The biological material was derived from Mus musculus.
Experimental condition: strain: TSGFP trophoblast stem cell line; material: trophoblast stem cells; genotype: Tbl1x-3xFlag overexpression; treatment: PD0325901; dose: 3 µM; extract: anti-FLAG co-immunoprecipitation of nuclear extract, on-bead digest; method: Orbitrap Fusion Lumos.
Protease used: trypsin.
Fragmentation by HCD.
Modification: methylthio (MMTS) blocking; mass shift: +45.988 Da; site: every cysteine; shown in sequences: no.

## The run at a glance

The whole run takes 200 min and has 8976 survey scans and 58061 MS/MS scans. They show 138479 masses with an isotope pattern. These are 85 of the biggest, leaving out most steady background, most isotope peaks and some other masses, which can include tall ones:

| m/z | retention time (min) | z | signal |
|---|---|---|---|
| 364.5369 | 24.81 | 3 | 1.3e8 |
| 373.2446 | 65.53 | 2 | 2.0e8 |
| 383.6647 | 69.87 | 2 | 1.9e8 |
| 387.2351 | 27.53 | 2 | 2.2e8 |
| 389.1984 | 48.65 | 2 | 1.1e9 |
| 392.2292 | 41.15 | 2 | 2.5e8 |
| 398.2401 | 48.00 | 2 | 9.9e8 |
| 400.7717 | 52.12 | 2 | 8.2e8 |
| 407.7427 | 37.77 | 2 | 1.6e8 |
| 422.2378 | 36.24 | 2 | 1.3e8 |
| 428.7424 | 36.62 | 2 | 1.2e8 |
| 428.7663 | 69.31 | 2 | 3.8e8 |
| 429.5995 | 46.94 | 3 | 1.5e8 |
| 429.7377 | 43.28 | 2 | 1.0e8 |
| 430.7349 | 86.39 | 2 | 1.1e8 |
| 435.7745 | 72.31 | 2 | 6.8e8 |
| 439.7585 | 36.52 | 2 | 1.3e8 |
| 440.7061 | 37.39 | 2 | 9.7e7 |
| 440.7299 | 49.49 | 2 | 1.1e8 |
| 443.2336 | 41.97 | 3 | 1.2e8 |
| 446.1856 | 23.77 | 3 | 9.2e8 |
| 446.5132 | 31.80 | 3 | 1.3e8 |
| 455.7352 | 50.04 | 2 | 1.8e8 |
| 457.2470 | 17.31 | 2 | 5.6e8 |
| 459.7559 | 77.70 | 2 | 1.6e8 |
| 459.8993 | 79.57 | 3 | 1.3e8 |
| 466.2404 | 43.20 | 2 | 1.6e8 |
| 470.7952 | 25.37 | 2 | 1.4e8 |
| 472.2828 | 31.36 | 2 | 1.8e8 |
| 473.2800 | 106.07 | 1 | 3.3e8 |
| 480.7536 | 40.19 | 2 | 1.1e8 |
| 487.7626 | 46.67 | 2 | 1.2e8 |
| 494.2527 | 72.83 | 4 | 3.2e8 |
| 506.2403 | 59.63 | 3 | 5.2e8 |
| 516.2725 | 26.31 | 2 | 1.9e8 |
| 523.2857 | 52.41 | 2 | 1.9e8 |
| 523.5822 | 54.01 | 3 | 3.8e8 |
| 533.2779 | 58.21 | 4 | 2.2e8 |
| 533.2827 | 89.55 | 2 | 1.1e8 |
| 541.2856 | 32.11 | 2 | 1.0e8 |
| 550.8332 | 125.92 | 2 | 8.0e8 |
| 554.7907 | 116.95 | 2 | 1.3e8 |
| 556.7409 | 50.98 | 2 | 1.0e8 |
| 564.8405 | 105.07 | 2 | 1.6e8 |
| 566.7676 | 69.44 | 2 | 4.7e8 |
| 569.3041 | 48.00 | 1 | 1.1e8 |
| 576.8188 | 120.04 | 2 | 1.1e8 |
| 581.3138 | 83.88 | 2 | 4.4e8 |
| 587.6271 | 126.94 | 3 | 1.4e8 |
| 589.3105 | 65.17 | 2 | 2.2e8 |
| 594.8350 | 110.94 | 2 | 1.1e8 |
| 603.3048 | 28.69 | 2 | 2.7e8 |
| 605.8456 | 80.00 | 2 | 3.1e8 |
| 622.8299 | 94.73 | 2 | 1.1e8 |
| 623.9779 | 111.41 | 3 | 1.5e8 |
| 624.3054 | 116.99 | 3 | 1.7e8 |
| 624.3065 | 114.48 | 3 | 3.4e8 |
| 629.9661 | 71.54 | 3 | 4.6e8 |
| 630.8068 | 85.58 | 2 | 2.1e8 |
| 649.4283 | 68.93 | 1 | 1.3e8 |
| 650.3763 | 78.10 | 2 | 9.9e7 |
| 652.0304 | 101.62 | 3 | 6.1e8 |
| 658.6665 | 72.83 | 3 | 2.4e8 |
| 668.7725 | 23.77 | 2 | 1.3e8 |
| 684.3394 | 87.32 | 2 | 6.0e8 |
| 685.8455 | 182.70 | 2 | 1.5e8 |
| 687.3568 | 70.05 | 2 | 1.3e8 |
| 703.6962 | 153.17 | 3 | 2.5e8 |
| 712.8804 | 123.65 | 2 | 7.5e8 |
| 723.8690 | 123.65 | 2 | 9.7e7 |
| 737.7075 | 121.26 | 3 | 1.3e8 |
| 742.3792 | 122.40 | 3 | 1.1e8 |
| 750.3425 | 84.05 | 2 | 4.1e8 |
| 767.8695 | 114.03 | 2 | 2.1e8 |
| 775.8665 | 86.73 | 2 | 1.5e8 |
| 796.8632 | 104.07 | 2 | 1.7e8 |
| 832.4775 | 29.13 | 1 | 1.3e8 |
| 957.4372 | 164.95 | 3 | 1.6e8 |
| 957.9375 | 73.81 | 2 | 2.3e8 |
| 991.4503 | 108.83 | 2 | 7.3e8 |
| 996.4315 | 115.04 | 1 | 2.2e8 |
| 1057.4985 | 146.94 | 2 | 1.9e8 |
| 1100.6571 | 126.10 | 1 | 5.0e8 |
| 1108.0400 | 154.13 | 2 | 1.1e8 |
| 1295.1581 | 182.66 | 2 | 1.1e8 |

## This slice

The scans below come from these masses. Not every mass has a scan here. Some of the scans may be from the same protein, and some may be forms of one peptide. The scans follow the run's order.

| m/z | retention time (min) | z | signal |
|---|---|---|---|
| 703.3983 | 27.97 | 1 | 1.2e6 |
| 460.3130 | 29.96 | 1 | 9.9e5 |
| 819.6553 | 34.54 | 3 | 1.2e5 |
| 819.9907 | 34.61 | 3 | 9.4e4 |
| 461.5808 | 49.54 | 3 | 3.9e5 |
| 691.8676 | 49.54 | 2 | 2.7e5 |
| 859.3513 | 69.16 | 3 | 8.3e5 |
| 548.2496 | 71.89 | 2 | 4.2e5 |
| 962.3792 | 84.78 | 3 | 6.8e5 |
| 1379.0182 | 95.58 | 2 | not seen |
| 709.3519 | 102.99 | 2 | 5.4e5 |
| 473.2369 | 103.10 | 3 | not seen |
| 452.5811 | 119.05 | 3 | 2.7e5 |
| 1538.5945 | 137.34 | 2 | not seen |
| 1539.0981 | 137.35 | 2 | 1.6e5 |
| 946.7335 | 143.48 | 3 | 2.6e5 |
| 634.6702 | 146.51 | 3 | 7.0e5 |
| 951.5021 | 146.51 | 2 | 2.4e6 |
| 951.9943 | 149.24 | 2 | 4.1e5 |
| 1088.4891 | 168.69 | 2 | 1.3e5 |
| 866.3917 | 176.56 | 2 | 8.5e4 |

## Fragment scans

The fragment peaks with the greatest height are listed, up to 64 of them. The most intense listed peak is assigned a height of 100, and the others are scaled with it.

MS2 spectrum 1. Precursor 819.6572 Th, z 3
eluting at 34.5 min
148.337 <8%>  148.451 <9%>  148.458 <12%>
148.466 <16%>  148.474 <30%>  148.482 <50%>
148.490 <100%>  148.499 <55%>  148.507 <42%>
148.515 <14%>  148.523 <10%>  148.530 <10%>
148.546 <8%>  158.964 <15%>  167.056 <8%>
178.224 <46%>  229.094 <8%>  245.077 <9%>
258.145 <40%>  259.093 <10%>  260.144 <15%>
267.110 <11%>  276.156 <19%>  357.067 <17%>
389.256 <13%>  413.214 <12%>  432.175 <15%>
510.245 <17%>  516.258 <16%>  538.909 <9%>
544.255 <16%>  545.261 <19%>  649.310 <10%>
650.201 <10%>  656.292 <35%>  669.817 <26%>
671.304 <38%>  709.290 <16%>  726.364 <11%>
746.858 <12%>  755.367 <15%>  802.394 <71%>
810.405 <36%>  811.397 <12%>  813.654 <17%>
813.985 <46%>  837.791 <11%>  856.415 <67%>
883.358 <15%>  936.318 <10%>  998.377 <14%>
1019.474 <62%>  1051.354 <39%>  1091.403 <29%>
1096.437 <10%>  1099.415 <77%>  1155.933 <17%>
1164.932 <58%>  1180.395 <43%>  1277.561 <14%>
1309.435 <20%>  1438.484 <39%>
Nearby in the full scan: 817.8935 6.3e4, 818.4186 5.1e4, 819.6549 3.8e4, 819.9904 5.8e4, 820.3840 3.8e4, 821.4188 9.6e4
Peak labels: 276.156 = y2+ +EK | 413.214 = y3+ +H | 671.304 = y5+ +EE | 856.415 = y7+ +GK | 1019.474 = y8+ +Y | 510.245 = y8++ | 1277.561 = y10+ +EE | 883.358 = y14++ | 998.377 = y16++ +DD | 1099.415 = y18++ +SD | 1164.932 = y19++ +M | 260.144 = b2+ +KM | 936.318 = b8+ | 1051.354 = b9+ +D | 1180.395 = b10+ +E | 1309.435 = b11+ +E | 1438.484 = b12+ +E | 1091.403 = b18++ | 1155.933 = b19++ +E | 258.145 = y2-H2O+ | 813.654 = precursor-H2O+++ | 813.985 = precursor-NH3+++ | 245.077 = int(DE) | 259.093 = int(EE) | 267.110 = int(EH)
Peptide matches: {"KMSDDDEDDEEEYGKEEHEK": "99%"}
Source protein: Transcription elongation factor SPT6 (Supt6h, Q62383)

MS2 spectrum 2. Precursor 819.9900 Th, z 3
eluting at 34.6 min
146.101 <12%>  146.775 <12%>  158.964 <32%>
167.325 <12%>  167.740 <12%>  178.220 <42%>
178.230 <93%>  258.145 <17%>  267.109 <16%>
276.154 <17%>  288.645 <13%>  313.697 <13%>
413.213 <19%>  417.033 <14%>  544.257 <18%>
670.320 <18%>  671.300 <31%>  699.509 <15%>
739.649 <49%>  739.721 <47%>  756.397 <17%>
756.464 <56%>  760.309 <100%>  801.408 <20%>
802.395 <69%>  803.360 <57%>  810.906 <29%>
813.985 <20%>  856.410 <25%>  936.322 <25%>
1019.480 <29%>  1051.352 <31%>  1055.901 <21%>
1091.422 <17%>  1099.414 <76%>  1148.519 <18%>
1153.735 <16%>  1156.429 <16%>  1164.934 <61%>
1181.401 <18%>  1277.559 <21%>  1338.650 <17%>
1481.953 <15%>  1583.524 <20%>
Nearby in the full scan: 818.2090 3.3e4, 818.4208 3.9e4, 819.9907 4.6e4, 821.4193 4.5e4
Peak labels: 276.154 = y2+ +EK | 413.213 = y3+ +H | 671.300 = y5+ +EE | 856.410 = y7+ +GK | 1019.480 = y8+ +Y | 1148.519 = y9+ +E | 1277.559 = y10+ +E | 1055.901 = y17++ | 1099.414 = y18++ +S | 1164.934 = y19++ +M | 936.322 = b8+ | 1051.352 = b9+ +D | 1091.422 = b18++ | 258.145 = y2-H2O+ | 1156.429 = y19-NH3++ | 1583.524 = b13-H2O+ | 813.985 = precursor-NH3+++
Peptide matches: {"KMSDDDEDDEEEYGKEEHEK with an M+1 precursor": "99%"}
Source protein: Transcription elongation factor SPT6 (Supt6h, Q62383)

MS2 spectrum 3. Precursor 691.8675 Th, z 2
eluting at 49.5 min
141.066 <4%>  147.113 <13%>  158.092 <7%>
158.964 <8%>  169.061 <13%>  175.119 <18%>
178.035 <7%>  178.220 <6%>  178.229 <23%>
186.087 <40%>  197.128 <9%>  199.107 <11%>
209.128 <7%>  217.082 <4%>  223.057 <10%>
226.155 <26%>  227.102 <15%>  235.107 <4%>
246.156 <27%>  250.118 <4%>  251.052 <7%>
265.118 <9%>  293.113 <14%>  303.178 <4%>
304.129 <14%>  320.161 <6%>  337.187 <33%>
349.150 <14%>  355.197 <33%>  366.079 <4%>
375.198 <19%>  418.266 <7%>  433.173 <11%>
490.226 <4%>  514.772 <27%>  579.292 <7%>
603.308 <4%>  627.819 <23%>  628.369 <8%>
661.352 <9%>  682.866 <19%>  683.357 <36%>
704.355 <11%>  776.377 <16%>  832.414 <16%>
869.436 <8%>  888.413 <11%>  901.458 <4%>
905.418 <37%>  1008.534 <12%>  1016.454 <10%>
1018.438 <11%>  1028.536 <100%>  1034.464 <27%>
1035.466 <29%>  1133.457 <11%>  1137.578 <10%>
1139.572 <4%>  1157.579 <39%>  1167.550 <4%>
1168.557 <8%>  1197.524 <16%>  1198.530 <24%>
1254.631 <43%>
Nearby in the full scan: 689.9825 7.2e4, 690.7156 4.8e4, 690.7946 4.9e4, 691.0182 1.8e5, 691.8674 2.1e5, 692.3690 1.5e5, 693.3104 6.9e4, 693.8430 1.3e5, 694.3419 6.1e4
Peak labels: 175.119 = y1+ +R | 246.156 = y2+ +A | 375.198 = y3+ +E | 490.226 = y4+ +D | 603.308 = y5+ +L | 704.355 = y6+ +T | 832.414 = y7+ +Q | 1028.536 = y9+ +PV | 514.772 = y9++ | 1157.579 = y10+ +E | 579.292 = y10++ | 1254.631 = y11+ +P | 627.819 = y11++ | 226.155 = b2+ +KP | 355.197 = b3+ +E | 1008.534 = b9+ | 1137.578 = b10+ +E | 158.092 = y1-NH3+ | 1139.572 = y10-H2O+ | 209.128 = b2-NH3+ | 337.187 = b3-H2O+ | 682.866 = precursor-H2O++ | 683.357 = precursor-NH3++ | 197.128 = int(PV) | 199.107 = int(PE-CO) | 227.102 = int(PE)
Peptide matches: {"KPEPVQTLDEAR": "99%"}
Source protein: WD repeat domain-containing protein 83 (Wdr83, Q9DAJ4)
Likely co-fragmented peptide: ANYEEDENGTIK (2+, m/z 691.81): 147.113 = y1+ | 186.087 = b2+ | 349.150 = b3+ | 418.266 = y4+ | 661.352 = y6+ | 776.377 = y7+ | 905.418 = y8+ | 1034.464 = y9+ | 1197.524 = y10+

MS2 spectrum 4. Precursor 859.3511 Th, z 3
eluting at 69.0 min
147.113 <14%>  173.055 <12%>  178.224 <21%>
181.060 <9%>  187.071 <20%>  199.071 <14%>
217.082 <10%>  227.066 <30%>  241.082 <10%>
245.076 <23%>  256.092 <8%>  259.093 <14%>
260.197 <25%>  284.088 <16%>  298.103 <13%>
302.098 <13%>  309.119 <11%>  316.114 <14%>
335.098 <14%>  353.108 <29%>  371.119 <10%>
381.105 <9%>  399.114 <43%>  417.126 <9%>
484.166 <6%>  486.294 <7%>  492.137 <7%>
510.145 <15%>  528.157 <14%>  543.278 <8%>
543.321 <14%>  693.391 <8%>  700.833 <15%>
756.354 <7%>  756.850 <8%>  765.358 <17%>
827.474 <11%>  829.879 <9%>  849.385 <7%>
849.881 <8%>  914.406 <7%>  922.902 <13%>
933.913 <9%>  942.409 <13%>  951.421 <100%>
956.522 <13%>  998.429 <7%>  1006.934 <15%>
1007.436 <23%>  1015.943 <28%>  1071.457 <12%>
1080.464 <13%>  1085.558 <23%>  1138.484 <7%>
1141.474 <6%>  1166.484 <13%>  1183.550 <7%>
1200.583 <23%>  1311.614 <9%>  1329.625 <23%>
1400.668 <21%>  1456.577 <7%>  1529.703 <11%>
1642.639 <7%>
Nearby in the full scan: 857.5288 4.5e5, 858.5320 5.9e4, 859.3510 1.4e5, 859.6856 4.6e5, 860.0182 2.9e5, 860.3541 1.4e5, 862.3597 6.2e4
Peak labels: 147.113 = y1+ +K | 260.197 = y2+ +L | 486.294 = y4+ +PE | 543.321 = y5+ +G | 827.474 = y7+ +QR | 956.522 = y8+ +E | 1085.558 = y9+ +E | 543.278 = y9++ | 1200.583 = y10+ +D | 1329.625 = y11+ +E | 1400.668 = y12+ +A | 700.833 = y12++ | 1529.703 = y13+ +E | 765.358 = y13++ | 829.879 = y14++ +E | 922.902 = y16++ +EG | 951.421 = y17++ +G | 1015.943 = y18++ +E | 1080.464 = y19++ +E | 1166.484 = y21++ +GD | 245.076 = b2+ +ED | 302.098 = b3+ +G | 417.126 = b4+ +D | 1183.550 = y10-NH3+ | 1311.614 = y11-H2O+ | 756.354 = y13-H2O++ | 756.850 = y13-NH3++ | 849.385 = y15-H2O++ | 849.881 = y15-NH3++ | 914.406 = y16-NH3++ | 942.409 = y17-H2O++ | 1006.934 = y18-H2O++ | 1007.436 = y18-NH3++ | 1071.457 = y19-H2O++ | 227.066 = b2-H2O+ | 284.088 = b3-H2O+ | 399.114 = b4-H2O+ | 528.157 = b5-H2O+ | 217.082 = a2+ | 173.055 = int(DG) | 187.071 = int(EG) | 241.082 = int(EE-H2O) | 259.093 = int(EE) | 298.103 = int(EEG-H2O) | 316.114 = int(EEG)
Peptide matches: {"EDGDEEGEGEEAEDEEQRGPELK": "99%"}
Source protein: Transcription elongation factor SPT6 (Supt6h, Q62383)

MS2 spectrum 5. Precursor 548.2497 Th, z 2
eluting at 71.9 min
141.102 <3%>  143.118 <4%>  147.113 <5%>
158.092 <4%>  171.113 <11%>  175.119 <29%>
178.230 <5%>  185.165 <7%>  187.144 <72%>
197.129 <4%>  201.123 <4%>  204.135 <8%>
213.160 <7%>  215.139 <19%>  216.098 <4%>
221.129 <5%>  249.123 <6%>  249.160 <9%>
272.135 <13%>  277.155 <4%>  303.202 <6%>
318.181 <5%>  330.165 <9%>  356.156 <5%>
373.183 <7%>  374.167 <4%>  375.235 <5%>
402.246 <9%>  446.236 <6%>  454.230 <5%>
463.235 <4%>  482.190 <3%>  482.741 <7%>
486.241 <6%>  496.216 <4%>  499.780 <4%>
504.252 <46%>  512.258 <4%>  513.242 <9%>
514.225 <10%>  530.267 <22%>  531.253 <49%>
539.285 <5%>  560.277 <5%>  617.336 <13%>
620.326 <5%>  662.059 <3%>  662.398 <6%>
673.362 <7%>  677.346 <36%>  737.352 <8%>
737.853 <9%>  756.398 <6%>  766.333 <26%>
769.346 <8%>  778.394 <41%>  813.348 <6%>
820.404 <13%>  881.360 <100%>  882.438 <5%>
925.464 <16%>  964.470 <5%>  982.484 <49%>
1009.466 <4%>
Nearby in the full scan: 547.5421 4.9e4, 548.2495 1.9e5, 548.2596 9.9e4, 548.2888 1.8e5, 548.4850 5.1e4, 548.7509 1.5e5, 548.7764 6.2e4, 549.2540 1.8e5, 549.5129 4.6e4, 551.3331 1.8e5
Peak labels: 175.119 = y1+ +R | 402.246 = y4+ +GAV | 617.336 = y6+ +SQ | 766.333 = y7+ +C | 881.360 = y8+ +D | 215.139 = b2+ +TL | 330.165 = b3+ +D | 158.092 = y1-NH3+ | 197.129 = b2-H2O+ | 187.144 = a2+
Peptide matches: {"TLDCSQGAVR": "99%"}
Source protein: WD repeat domain-containing protein 83 (Wdr83, Q9DAJ4)
Likely co-fragmented peptide: IGFTGSTEVGK (2+, m/z 548.29): 147.113 = y1+ | 171.113 = b2+ | 204.135 = y2+ | 303.202 = y3+ | 318.181 = b3+ | 620.326 = y6+ | 677.346 = y7+ | 778.394 = y8+ | 925.464 = y9+ | 982.484 = y10+

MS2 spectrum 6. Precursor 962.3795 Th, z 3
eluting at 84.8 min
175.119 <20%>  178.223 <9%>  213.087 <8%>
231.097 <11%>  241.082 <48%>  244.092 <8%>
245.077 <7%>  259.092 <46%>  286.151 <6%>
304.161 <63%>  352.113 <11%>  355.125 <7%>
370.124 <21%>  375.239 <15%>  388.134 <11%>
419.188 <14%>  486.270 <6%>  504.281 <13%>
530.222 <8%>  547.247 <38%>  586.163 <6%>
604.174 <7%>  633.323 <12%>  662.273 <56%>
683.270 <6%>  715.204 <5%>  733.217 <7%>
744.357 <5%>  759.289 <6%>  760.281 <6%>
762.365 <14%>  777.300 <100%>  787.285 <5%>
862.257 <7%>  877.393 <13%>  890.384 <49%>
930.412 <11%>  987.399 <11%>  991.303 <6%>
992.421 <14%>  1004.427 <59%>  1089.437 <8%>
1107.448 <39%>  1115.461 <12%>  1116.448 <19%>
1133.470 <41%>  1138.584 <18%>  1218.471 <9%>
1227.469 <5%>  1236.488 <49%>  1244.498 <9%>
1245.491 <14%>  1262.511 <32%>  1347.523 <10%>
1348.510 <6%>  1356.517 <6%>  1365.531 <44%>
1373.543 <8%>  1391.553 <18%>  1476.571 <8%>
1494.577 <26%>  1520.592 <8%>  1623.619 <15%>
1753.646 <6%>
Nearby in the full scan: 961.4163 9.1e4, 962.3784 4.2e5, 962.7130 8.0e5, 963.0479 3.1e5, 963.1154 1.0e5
Peak labels: 175.119 = y1+ +R | 304.161 = y2+ +E | 419.188 = y3+ +D | 547.247 = y4+ +Q | 662.273 = y5+ +D | 777.300 = y6+ +D | 890.384 = y7+ +L | 1004.427 = y8+ +N | 1133.470 = y9+ +E | 1262.511 = y10+ +E | 1391.553 = y11+ +E | 1520.592 = y12+ +E | 375.239 = b3+ +KFV | 504.281 = b4+ +E | 633.323 = b5+ +E | 762.365 = b6+ +E | 877.393 = b7+ +D | 992.421 = b8+ +D | 1107.448 = b9+ +D | 1236.488 = b10+ +E | 1365.531 = b11+ +E | 683.270 = b11++ | 1494.577 = b12+ +E | 1623.619 = b13+ +E | 286.151 = y2-H2O+ | 530.222 = y4-NH3+ | 759.289 = y6-H2O+ | 760.281 = y6-NH3+ | 987.399 = y8-NH3+ | 1115.461 = y9-H2O+ | 1116.448 = y9-NH3+ | 1244.498 = y10-H2O+ | 1245.491 = y10-NH3+ | 1373.543 = y11-H2O+ | 486.270 = b4-H2O+ | 744.357 = b6-H2O+ | 1089.437 = b9-H2O+ | 1218.471 = b10-H2O+ | 1347.523 = b11-H2O+ | 1348.510 = b11-NH3+ | 1476.571 = b12-H2O+ | 231.097 = int(EE-CO) | 241.082 = int(EE-H2O) | 244.092 = int(EN) | 245.077 = int(ED) | 259.092 = int(EE) | 370.124 = int(EEE-H2O) | 388.134 = int(EEE)
Peptide matches: {"KFVEEEDDDEEEEEENLDDQDER": "99%"}
Source protein: Transcription elongation factor SPT6 (Supt6h, Q62383)

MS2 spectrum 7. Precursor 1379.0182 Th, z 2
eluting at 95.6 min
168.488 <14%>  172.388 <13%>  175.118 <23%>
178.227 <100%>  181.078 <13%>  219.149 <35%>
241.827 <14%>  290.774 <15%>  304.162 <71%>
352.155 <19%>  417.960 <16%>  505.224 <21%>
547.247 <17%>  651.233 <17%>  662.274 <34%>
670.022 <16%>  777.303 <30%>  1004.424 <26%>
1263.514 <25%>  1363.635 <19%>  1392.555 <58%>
Compared with scan 6, this peptide measures about 128.09 Da lighter. Shared peaks include that scan's y1+, y2+, y4+, y5+, y6+ and y8+. Shifted by that mass: scan 6's b5+ to 505.224 (b4+ here).
Peak labels: 175.118 = y1+ +R | 304.162 = y2+ +E | 547.247 = y4+ +QD | 662.274 = y5+ +D | 777.303 = y6+ +D | 1004.424 = y8+ +NL | 505.224 = b4+ | 219.149 = a2+
Peptide matches: {"FVEEEDDDEEEEEENLDDQDER": "90%"}
Source protein: Transcription elongation factor SPT6 (Supt6h, Q62383)

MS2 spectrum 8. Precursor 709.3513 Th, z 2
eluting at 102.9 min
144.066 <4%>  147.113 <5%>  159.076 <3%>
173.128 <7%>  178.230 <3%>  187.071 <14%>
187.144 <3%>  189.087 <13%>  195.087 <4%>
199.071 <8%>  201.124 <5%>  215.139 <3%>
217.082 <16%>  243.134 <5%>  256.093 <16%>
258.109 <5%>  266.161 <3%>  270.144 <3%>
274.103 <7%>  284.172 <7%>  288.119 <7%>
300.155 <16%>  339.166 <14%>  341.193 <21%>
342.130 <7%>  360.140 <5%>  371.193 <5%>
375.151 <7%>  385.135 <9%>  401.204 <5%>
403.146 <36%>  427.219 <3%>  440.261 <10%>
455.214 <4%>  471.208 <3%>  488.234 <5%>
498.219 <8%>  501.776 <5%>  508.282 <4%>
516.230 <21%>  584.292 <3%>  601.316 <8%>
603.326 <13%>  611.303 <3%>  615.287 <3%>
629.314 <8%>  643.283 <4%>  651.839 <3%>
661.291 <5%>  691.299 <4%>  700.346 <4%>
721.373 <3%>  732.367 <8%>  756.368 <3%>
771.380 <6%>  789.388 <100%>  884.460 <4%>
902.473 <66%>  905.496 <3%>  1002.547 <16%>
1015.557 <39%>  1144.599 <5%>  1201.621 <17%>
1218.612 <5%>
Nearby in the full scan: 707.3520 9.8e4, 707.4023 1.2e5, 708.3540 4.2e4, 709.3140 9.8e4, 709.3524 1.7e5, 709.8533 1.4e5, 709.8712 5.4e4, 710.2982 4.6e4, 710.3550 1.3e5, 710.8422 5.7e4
Peak labels: 147.113 = y1+ +K | 284.172 = y2+ +H | 341.193 = y3+ +G | 440.261 = y4+ +V | 603.326 = y5+ +Y | 732.367 = y6+ +E | 789.388 = y7+ +G | 902.473 = y8+ +L | 1015.557 = y9+ +L | 508.282 = y9++ | 1144.599 = y10+ +E | 1201.621 = y11+ +G | 601.316 = y11++ | 651.839 = y12++ +T | 217.082 = b2+ +DT | 274.103 = b3+ +G | 403.146 = b4+ +E | 516.230 = b5+ +L | 629.314 = b6+ +L | 266.161 = y2-H2O+ | 771.380 = y7-H2O+ | 884.460 = y8-H2O+ | 199.071 = b2-H2O+ | 256.093 = b3-H2O+ | 385.135 = b4-H2O+ | 498.219 = b5-H2O+ | 611.303 = b6-H2O+ | 189.087 = a2+ | 375.151 = a4+ | 488.234 = a5+ | 700.346 = precursor-H2O++ | 159.076 = int(TG) | 187.071 = int(GE) | 195.087 = int(GH) | 215.139 = int(EL-CO) | 243.134 = int(EL) | 288.119 = int(TGE) | 300.155 = int(GEL) | 401.204 = int(TGEL)
Peptide matches: {"DTGELLGEYVGHK": "99%"}
Source protein: WD repeat domain-containing protein 83 (Wdr83, Q9DAJ4)

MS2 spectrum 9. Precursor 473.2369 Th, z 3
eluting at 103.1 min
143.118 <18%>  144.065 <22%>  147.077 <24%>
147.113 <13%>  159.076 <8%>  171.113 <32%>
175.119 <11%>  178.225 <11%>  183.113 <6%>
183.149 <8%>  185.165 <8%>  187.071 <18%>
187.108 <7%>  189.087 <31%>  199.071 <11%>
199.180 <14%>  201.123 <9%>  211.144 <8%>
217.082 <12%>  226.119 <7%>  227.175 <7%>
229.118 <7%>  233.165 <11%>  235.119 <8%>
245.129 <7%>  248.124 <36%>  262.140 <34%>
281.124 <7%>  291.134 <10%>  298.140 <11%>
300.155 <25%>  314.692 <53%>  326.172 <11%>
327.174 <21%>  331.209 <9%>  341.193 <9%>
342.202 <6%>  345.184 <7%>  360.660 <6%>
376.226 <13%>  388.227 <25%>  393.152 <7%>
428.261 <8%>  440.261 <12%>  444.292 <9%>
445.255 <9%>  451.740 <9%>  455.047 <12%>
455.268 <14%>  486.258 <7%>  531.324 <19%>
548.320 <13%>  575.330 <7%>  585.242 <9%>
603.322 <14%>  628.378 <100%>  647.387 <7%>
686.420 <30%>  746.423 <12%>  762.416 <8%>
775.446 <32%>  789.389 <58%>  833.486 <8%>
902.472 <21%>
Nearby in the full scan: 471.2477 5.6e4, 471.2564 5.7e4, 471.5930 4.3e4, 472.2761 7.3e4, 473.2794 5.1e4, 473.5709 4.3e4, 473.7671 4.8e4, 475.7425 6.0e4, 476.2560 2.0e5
Same neutral mass as scan 8, in a different charge state and at about the same time. Recurring here: that scan's b2+, y1+, y3+, y4+, y5+, y7+ and y8+.
Peak labels: 147.113 = y1+ +K | 341.193 = y3+ +GH | 440.261 = y4+ +V | 603.322 = y5+ +Y | 789.389 = y7+ +GE | 902.472 = y8+ +L | 451.740 = y8++ | 217.082 = b2+ +DT | 199.071 = b2-H2O+ | 189.087 = a2+
Peptide matches: {"DTGELLGEYVGHK": "99%"}
Source protein: WD repeat domain-containing protein 83 (Wdr83, Q9DAJ4)

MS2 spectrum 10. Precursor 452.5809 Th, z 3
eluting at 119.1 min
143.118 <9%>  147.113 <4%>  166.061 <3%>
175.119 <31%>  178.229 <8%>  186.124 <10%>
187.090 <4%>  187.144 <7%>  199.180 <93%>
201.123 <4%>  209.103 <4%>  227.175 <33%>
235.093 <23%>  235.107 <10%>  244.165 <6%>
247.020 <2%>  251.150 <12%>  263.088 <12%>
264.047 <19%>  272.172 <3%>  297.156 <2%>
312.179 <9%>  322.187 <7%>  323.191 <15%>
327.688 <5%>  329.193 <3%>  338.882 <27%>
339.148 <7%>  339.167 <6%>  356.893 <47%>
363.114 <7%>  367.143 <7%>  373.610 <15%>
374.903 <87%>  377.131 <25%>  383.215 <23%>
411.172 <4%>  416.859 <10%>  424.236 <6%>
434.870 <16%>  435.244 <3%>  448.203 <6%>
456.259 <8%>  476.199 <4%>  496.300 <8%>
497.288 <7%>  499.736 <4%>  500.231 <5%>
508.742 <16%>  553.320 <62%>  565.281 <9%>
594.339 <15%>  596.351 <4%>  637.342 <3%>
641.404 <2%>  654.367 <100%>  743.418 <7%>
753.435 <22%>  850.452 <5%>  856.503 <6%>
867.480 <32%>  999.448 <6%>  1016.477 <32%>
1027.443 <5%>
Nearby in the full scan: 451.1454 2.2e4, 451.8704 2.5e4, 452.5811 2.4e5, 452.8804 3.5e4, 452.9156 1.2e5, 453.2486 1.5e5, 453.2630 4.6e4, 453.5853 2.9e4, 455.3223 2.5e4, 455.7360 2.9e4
Peak labels: 175.119 = y1+ +R | 312.179 = y2+ +H | 383.215 = y3+ +A | 496.300 = y4+ +I | 553.320 = y5+ +G | 654.367 = y6+ +T | 327.688 = y6++ | 753.435 = y7+ +V | 867.480 = y8+ +N | 1016.477 = y9+ +C | 508.742 = y9++ | 565.281 = y10++ +I | 227.175 = b2+ +LI | 637.342 = y6-NH3+ | 850.452 = y8-NH3+ | 999.448 = y9-NH3+ | 499.736 = y9-H2O++ | 500.231 = y9-NH3++ | 199.180 = a2+ | 201.123 = int(VT) | 209.103 = int(AH) | 235.093 = int(IC-CO) | 263.088 = int(IC) | 264.047 = int(CN) | 322.187 = int(IAH) | 363.114 = int(CNV) | 377.131 = int(ICN) | 476.199 = int(ICNV)
Peptide matches: {"LIICNVTGIAHR": "99%"}
Source protein: Transcription elongation factor SPT6 (Supt6h, Q62383)

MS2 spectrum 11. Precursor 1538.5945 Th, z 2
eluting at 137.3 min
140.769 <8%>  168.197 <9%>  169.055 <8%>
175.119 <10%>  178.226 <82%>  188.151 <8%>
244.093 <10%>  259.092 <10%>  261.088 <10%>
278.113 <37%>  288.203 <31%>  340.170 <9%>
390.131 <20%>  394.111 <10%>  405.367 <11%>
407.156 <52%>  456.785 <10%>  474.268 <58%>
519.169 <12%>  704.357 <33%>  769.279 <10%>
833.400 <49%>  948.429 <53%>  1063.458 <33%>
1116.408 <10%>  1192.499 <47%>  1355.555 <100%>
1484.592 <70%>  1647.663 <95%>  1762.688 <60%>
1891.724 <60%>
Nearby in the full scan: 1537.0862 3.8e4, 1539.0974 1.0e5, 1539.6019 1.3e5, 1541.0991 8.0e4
Peak labels: 175.119 = y1+ +R | 288.203 = y2+ +I | 474.268 = y4+ +GE | 704.357 = y6+ +TE | 833.400 = y7+ +E | 948.429 = y8+ +D | 1063.458 = y9+ +D | 1192.499 = y10+ +E | 1355.555 = y11+ +Y | 1484.592 = y12+ +E | 1647.663 = y13+ +Y | 1762.688 = y14+ +D | 1891.724 = y15+ +E | 278.113 = b2+ +YN | 407.156 = b3+ +E | 261.088 = b2-NH3+ | 390.131 = b3-NH3+ | 244.093 = int(NE) | 259.092 = int(EE)
Peptide matches: {"YNEYDEELEEDYEYEDDETEGEIR": "99%"}
Source protein: Transcription elongation factor SPT6 (Supt6h, Q62383)

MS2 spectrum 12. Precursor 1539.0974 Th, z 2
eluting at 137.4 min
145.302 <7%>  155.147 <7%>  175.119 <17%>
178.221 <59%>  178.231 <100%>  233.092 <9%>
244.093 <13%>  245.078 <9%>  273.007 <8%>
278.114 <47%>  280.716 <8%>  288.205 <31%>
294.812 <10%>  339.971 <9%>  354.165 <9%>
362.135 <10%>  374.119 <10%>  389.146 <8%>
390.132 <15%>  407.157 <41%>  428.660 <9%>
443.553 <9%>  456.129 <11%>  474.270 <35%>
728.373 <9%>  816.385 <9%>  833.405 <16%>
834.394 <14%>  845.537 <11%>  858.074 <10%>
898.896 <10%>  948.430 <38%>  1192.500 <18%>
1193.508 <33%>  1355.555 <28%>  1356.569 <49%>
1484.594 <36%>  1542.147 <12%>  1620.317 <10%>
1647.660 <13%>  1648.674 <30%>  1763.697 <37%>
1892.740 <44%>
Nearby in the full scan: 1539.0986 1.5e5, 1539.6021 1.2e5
Peak labels: 175.119 = y1+ +R | 288.205 = y2+ +I | 474.270 = y4+ +GE | 833.405 = y7+ +ETE | 948.430 = y8+ +D | 1192.500 = y10+ +ED | 1355.555 = y11+ +Y | 1484.594 = y12+ +E | 1647.660 = y13+ +Y | 278.114 = b2+ +YN | 407.157 = b3+ +E | 816.385 = y7-NH3+ | 389.146 = b3-H2O+ | 390.132 = b3-NH3+ | 374.119 = int(DEE) | 1193.508 = y10+ iso1 | 1356.569 = y11+ iso1 | 1648.674 = y13+ iso1
Peptide matches: {"YNEYDEELEEDYEYEDDETEGEIR with an M+1 precursor": "90%"}
Source protein: Transcription elongation factor SPT6 (Supt6h, Q62383)

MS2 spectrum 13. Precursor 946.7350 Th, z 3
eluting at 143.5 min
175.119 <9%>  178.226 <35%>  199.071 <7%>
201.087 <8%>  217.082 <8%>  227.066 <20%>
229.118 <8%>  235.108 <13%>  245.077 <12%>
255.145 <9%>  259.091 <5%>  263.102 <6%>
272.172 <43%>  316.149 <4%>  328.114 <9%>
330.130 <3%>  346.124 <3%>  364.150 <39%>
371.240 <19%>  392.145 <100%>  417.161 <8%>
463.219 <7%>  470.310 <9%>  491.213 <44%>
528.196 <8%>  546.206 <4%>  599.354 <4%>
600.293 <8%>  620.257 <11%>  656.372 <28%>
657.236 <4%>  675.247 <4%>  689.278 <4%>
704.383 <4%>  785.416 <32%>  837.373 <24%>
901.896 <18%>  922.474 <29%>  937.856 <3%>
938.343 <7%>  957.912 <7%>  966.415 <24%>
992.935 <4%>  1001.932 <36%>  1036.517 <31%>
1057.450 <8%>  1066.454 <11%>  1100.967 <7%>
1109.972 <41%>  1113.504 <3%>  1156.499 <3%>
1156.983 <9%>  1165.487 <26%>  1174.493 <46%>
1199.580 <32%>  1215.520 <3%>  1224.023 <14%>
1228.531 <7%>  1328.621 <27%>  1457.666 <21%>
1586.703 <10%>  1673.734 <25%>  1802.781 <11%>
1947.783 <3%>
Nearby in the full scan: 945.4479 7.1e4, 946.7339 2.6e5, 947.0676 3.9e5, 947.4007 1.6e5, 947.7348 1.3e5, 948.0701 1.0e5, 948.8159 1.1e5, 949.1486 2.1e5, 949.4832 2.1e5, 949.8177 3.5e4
Peak labels: 175.119 = y1+ +R | 272.172 = y2+ +P | 371.240 = y3+ +V | 470.310 = y4+ +V | 599.354 = y5+ +E | 656.372 = y6+ +G | 785.416 = y7+ +E | 922.474 = y8+ +H | 1036.517 = y9+ +N | 1199.580 = y10+ +Y | 600.293 = y10++ | 1328.621 = y11+ +E | 1457.666 = y12+ +E | 1586.703 = y13+ +E | 1673.734 = y14+ +S | 837.373 = y14++ | 1802.781 = y15+ +E | 901.896 = y15++ | 966.415 = y16++ +E | 1001.932 = y17++ +A | 1066.454 = y18++ +E | 1109.972 = y19++ +S | 1174.493 = y20++ +E | 1224.023 = y21++ +V | 245.077 = b2+ +(ac)-SD | 392.145 = b3+ +F | 491.213 = b4+ +V | 620.257 = b5+ +E | 255.145 = y2-NH3+ | 992.935 = y17-H2O++ | 1057.450 = y18-H2O++ | 1100.967 = y19-H2O++ | 1165.487 = y20-H2O++ | 1215.520 = y21-NH3++ | 227.066 = b2-H2O+ | 689.278 = b6-H2O+ | 217.082 = a2+ | 364.150 = a3+ | 463.219 = a4+ | 201.087 = int(EA) | 229.118 = int(VE) | 235.108 = int(DF-CO) | 259.091 = int(EE) | 263.102 = int(DF) | 316.149 = int(VES) | 328.114 = int(ESE-H2O) | 330.130 = int(EAE) | 346.124 = int(ESE) | 417.161 = int(ESEA)
Peptide matches: {"(ac)-SDFVESEAEESEEEYNHEGEVVPR": "99%"}
Source protein: Transcription elongation factor SPT6 (Supt6h, Q62383)

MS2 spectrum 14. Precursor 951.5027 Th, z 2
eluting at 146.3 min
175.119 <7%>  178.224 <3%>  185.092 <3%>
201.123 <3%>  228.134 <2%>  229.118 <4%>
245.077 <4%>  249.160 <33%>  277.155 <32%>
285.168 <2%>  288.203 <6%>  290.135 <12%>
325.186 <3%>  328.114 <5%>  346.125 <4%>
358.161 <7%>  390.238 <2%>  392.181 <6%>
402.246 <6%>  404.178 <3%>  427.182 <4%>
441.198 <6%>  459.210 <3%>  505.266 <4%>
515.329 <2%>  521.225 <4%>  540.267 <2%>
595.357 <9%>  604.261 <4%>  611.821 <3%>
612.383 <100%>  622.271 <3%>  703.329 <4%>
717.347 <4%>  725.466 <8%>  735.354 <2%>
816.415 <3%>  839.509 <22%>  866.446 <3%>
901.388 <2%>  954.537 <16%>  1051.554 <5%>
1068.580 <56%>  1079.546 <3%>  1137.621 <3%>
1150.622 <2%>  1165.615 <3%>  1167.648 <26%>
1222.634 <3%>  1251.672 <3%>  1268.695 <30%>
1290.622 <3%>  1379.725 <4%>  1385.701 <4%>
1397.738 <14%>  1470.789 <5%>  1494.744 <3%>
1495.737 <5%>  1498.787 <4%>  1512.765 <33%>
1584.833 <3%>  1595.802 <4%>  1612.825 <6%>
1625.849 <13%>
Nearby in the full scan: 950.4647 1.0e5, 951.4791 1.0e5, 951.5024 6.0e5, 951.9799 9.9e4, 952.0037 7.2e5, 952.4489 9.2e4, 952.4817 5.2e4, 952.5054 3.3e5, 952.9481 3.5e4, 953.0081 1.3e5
Peak labels: 175.119 = y1+ +R | 288.203 = y2+ +L | 402.246 = y3+ +N | 515.329 = y4+ +L | 612.383 = y5+ +P | 725.466 = y6+ +I | 839.509 = y7+ +N | 954.537 = y8+ +D | 1068.580 = y9+ +N | 1167.648 = y10+ +V | 1268.695 = y11+ +T | 1397.738 = y12+ +E | 1512.765 = y13+ +D | 1625.849 = y14+ +I | 277.155 = b2+ +LY | 390.238 = b3+ +I | 505.266 = b4+ +D | 735.354 = b6+ +ET | 1290.622 = b11+ | 595.357 = y5-NH3+ | 1051.554 = y9-NH3+ | 1150.622 = y10-NH3+ | 1251.672 = y11-NH3+ | 1379.725 = y12-H2O+ | 1494.744 = y13-H2O+ | 1495.737 = y13-NH3+ | 717.347 = b6-H2O+ | 816.415 = b7-H2O+ | 249.160 = a2+ | 201.123 = int(TV) | 228.134 = int(NI) | 229.118 = int(ID) | 245.077 = int(DE) | 325.186 = int(NIP) | 328.114 = int(DET-H2O) | 346.125 = int(DET) | 358.161 = int(IDE) | 392.181 = int(YID) | 459.210 = int(IDET) | 521.225 = int(YIDE)
Peptide matches: {"LYIDETVNDNIPLNLR": "99%"}
Source protein: Fibrinogen beta chain (Fgb, Q8K0E8)

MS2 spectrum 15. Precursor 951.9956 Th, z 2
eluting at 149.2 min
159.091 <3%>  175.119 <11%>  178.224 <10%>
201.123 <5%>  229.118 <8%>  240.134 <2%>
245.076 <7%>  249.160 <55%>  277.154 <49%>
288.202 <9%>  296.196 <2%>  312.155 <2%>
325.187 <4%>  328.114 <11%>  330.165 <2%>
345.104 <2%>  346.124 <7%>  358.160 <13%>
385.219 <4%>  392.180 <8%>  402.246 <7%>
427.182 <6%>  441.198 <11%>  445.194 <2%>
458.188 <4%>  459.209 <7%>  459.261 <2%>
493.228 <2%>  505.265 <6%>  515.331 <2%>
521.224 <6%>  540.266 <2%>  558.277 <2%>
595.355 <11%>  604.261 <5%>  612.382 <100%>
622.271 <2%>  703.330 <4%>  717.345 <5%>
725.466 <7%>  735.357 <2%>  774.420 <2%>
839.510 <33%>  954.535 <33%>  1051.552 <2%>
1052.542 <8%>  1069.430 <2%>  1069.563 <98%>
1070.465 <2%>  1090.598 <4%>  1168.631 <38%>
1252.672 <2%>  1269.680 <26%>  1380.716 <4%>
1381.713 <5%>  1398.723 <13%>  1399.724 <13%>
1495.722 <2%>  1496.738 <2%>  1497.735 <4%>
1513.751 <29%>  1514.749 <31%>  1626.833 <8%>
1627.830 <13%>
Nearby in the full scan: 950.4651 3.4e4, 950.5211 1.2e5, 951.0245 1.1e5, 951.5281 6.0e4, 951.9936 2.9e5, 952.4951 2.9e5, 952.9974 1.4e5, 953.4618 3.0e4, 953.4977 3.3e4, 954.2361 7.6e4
Relative to scan 14, the neutral mass is about 0.99 Da heavier. The peaks in common include that scan's y1+, y2+, y3+, y4+, y5+, y6+, y7+ and y8+. Shifted by that mass: that scan's y9+ to 1069.563, y10+ to 1168.631, y11+ to 1269.680, y12+ to 1398.723, y13+ to 1513.751.
Peak labels: 175.119 = y1+ +R | 288.202 = y2+ +L | 402.246 = y3+ +N | 515.331 = y4+ +L | 612.382 = y5+ +P | 725.466 = y6+ +I | 839.510 = y7+ +N | 954.535 = y8+ +D | 1069.563 = y9+ +N(deam) | 1168.631 = y10+ +V | 1269.680 = y11+ +T | 1398.723 = y12+ +E | 1513.751 = y13+ +D | 1626.833 = y14+ +I | 277.154 = b2+ +LY | 505.265 = b4+ +ID | 735.357 = b6+ +ET | 385.219 = y3-NH3+ | 595.355 = y5-NH3+ | 1051.552 = y9-H2O+ | 1052.542 = y9-NH3+ | 1380.716 = y12-H2O+ | 717.345 = b6-H2O+ | 249.160 = a2+ | 201.123 = int(TV) | 229.118 = int(ID) | 245.076 = int(DE) | 312.155 = int(ETV-H2O) | 325.187 = int(NIP) | 328.114 = int(DET-H2O) | 330.165 = int(ETV) | 345.104 = int(N(deam)DN) | 346.124 = int(DET) | 358.160 = int(IDE) | 392.180 = int(YID) | 445.194 = int(DETV) | 458.188 = int(N(deam)DNI) | 459.209 = int(IDET) | 521.224 = int(YIDE) | 1381.713 = y12-H2O+ iso1 | 1399.724 = y12+ iso1 | 1514.749 = y13+ iso1 | 1627.830 = y14+ iso1
Peptide matches: {"LYIDETVN(deam)DNIPLNLR": "99%"}
Source protein: Fibrinogen beta chain (Fgb, Q8K0E8)

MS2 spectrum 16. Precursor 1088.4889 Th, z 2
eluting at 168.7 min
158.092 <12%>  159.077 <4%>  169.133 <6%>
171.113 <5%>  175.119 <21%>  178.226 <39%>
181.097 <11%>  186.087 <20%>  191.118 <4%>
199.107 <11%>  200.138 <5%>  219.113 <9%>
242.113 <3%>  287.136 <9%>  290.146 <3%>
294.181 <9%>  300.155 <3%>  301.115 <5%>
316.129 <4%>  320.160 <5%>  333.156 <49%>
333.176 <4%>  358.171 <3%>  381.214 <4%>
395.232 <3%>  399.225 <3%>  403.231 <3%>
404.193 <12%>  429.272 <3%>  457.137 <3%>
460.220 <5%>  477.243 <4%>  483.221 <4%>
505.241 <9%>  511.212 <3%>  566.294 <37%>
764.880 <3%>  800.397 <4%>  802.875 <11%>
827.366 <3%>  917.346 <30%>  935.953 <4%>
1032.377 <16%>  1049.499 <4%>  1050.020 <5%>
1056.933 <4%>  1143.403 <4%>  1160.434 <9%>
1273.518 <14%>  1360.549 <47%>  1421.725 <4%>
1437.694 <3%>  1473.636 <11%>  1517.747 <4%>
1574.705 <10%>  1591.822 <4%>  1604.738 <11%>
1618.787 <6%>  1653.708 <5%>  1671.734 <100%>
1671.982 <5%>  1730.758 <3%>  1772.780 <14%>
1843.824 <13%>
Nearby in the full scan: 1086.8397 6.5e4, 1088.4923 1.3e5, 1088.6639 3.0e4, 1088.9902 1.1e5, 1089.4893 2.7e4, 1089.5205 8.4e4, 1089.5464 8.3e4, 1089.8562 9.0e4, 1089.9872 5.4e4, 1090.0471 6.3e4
Peak labels: 175.119 = y1+ +R | 290.146 = y2+ +D | 403.231 = y3+ +L | 566.294 = y4+ +Y | 917.346 = y7+ +SCD | 1032.377 = y8+ +D | 1160.434 = y9+ +Q | 1273.518 = y10+ +L | 1360.549 = y11+ +S | 1473.636 = y12+ +I | 1671.734 = y14+ +PT | 1772.780 = y15+ +T | 1843.824 = y16+ +A | 186.087 = b2+ +NA | 333.156 = b3+ +F | 404.193 = b4+ +A | 505.241 = b5+ +T | 1143.403 = y9-NH3+ | 827.366 = y14-H2O++ | 316.129 = b3-NH3+ | 158.092 = a2+ | 477.243 = a5+ | 171.113 = int(TP-CO) | 181.097 = int(TP-H2O) | 191.118 = int(AF-CO) | 199.107 = int(TP) | 219.113 = int(AF) | 300.155 = int(TPT) | 320.160 = int(FAT) | 399.225 = int(PTIS)
Peptide matches: {"NAFATPTISLQDSCDYLDR": "99%"}
Source protein: Transcription elongation factor SPT6 (Supt6h, Q62383)

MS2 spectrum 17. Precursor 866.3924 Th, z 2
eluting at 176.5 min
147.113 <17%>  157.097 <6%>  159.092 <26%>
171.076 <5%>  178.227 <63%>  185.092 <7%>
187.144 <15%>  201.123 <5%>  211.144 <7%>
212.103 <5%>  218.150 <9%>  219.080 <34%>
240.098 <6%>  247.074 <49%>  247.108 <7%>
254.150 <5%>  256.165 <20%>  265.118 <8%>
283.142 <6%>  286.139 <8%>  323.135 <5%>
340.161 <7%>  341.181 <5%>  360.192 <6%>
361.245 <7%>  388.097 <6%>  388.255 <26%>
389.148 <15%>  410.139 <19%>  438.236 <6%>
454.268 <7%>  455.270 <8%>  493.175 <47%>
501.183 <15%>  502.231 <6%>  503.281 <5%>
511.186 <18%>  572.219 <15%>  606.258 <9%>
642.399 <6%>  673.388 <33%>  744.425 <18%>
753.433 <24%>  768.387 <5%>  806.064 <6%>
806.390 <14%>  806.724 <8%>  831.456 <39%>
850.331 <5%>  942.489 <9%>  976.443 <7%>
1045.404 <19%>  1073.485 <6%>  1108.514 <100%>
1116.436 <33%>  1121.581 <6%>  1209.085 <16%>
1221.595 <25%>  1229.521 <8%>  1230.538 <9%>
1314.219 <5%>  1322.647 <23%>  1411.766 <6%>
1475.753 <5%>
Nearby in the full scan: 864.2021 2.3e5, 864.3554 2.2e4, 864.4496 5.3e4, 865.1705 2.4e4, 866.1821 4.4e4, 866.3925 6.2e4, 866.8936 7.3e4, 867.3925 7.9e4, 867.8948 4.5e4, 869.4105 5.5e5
Peak labels: 147.113 = y1+ +K | 218.150 = y2+ +A | 388.255 = y4+ +GL | 503.281 = y5+ +D | 673.388 = y7+ +GL | 744.425 = y8+ +A | 831.456 = y9+ +S | 1108.514 = y11+ +CQ | 1221.595 = y12+ +I | 1322.647 = y13+ +T | 247.074 = b2+ +DM | 410.139 = b3+ +Y | 511.186 = b4+ +T | 201.123 = y2-NH3+ | 942.489 = y10-NH3+ | 493.175 = b4-H2O+ | 606.258 = b5-H2O+ | 219.080 = a2+ | 247.108 = int(YT-H2O) | 265.118 = int(YT) | 286.139 = int(GLD)
Peptide matches: {"DMYTICQSAGLDGLAK": "99%"}
Source protein: Transcription elongation factor SPT6 (Supt6h, Q62383)

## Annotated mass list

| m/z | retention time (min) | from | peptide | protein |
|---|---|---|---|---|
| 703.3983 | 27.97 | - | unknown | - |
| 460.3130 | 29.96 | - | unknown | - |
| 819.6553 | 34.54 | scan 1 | KMSDDDEDDEEEYGKEEHEK | Supt6h |
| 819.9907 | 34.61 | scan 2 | KMSDDDEDDEEEYGKEEHEK with an M+1 precursor | Supt6h |
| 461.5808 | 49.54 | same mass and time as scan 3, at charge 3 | KPEPVQTLDEAR | Wdr83 |
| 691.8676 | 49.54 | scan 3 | KPEPVQTLDEAR | Wdr83 |
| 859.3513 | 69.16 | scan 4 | EDGDEEGEGEEAEDEEQRGPELK | Supt6h |
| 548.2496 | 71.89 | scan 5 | TLDCSQGAVR | Wdr83 |
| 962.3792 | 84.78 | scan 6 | KFVEEEDDDEEEEEENLDDQDER | Supt6h |
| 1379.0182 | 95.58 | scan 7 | FVEEEDDDEEEEEENLDDQDER | Supt6h |
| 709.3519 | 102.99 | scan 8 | DTGELLGEYVGHK | Wdr83 |
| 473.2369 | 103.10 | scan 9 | DTGELLGEYVGHK | Wdr83 |
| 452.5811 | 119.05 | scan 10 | LIICNVTGIAHR | Supt6h |
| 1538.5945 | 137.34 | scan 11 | YNEYDEELEEDYEYEDDETEGEIR | Supt6h |
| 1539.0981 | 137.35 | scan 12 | YNEYDEELEEDYEYEDDETEGEIR with an M+1 precursor | Supt6h |
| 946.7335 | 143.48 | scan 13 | (ac)-SDFVESEAEESEEEYNHEGEVVPR | Supt6h |
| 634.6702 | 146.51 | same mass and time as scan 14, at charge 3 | LYIDETVNDNIPLNLR | Fgb |
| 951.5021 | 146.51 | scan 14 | LYIDETVNDNIPLNLR | Fgb |
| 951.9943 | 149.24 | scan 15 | LYIDETVN(deam)DNIPLNLR | Fgb |
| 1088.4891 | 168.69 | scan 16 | NAFATPTISLQDSCDYLDR | Supt6h |
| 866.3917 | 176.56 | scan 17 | DMYTICQSAGLDGLAK | Supt6h |

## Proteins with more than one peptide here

- Scans 1, 2, 4, 6, 7, 10, 11, 12, 13, 16 and 17: 9 peptides of Transcription elongation factor SPT6 (Supt6h, Q62383). These scans cover residues 2-25, 29-51, 123-142, 229-252, 323-341, 494-516, 522-537 and 1166-1177 of its 1726 residues.
- Scans 3, 5, 8 and 9: 3 peptides of WD repeat domain-containing protein 83 (Wdr83, Q9DAJ4). These scans cover residues 20-29, 142-153 and 221-233 of its 315 residues.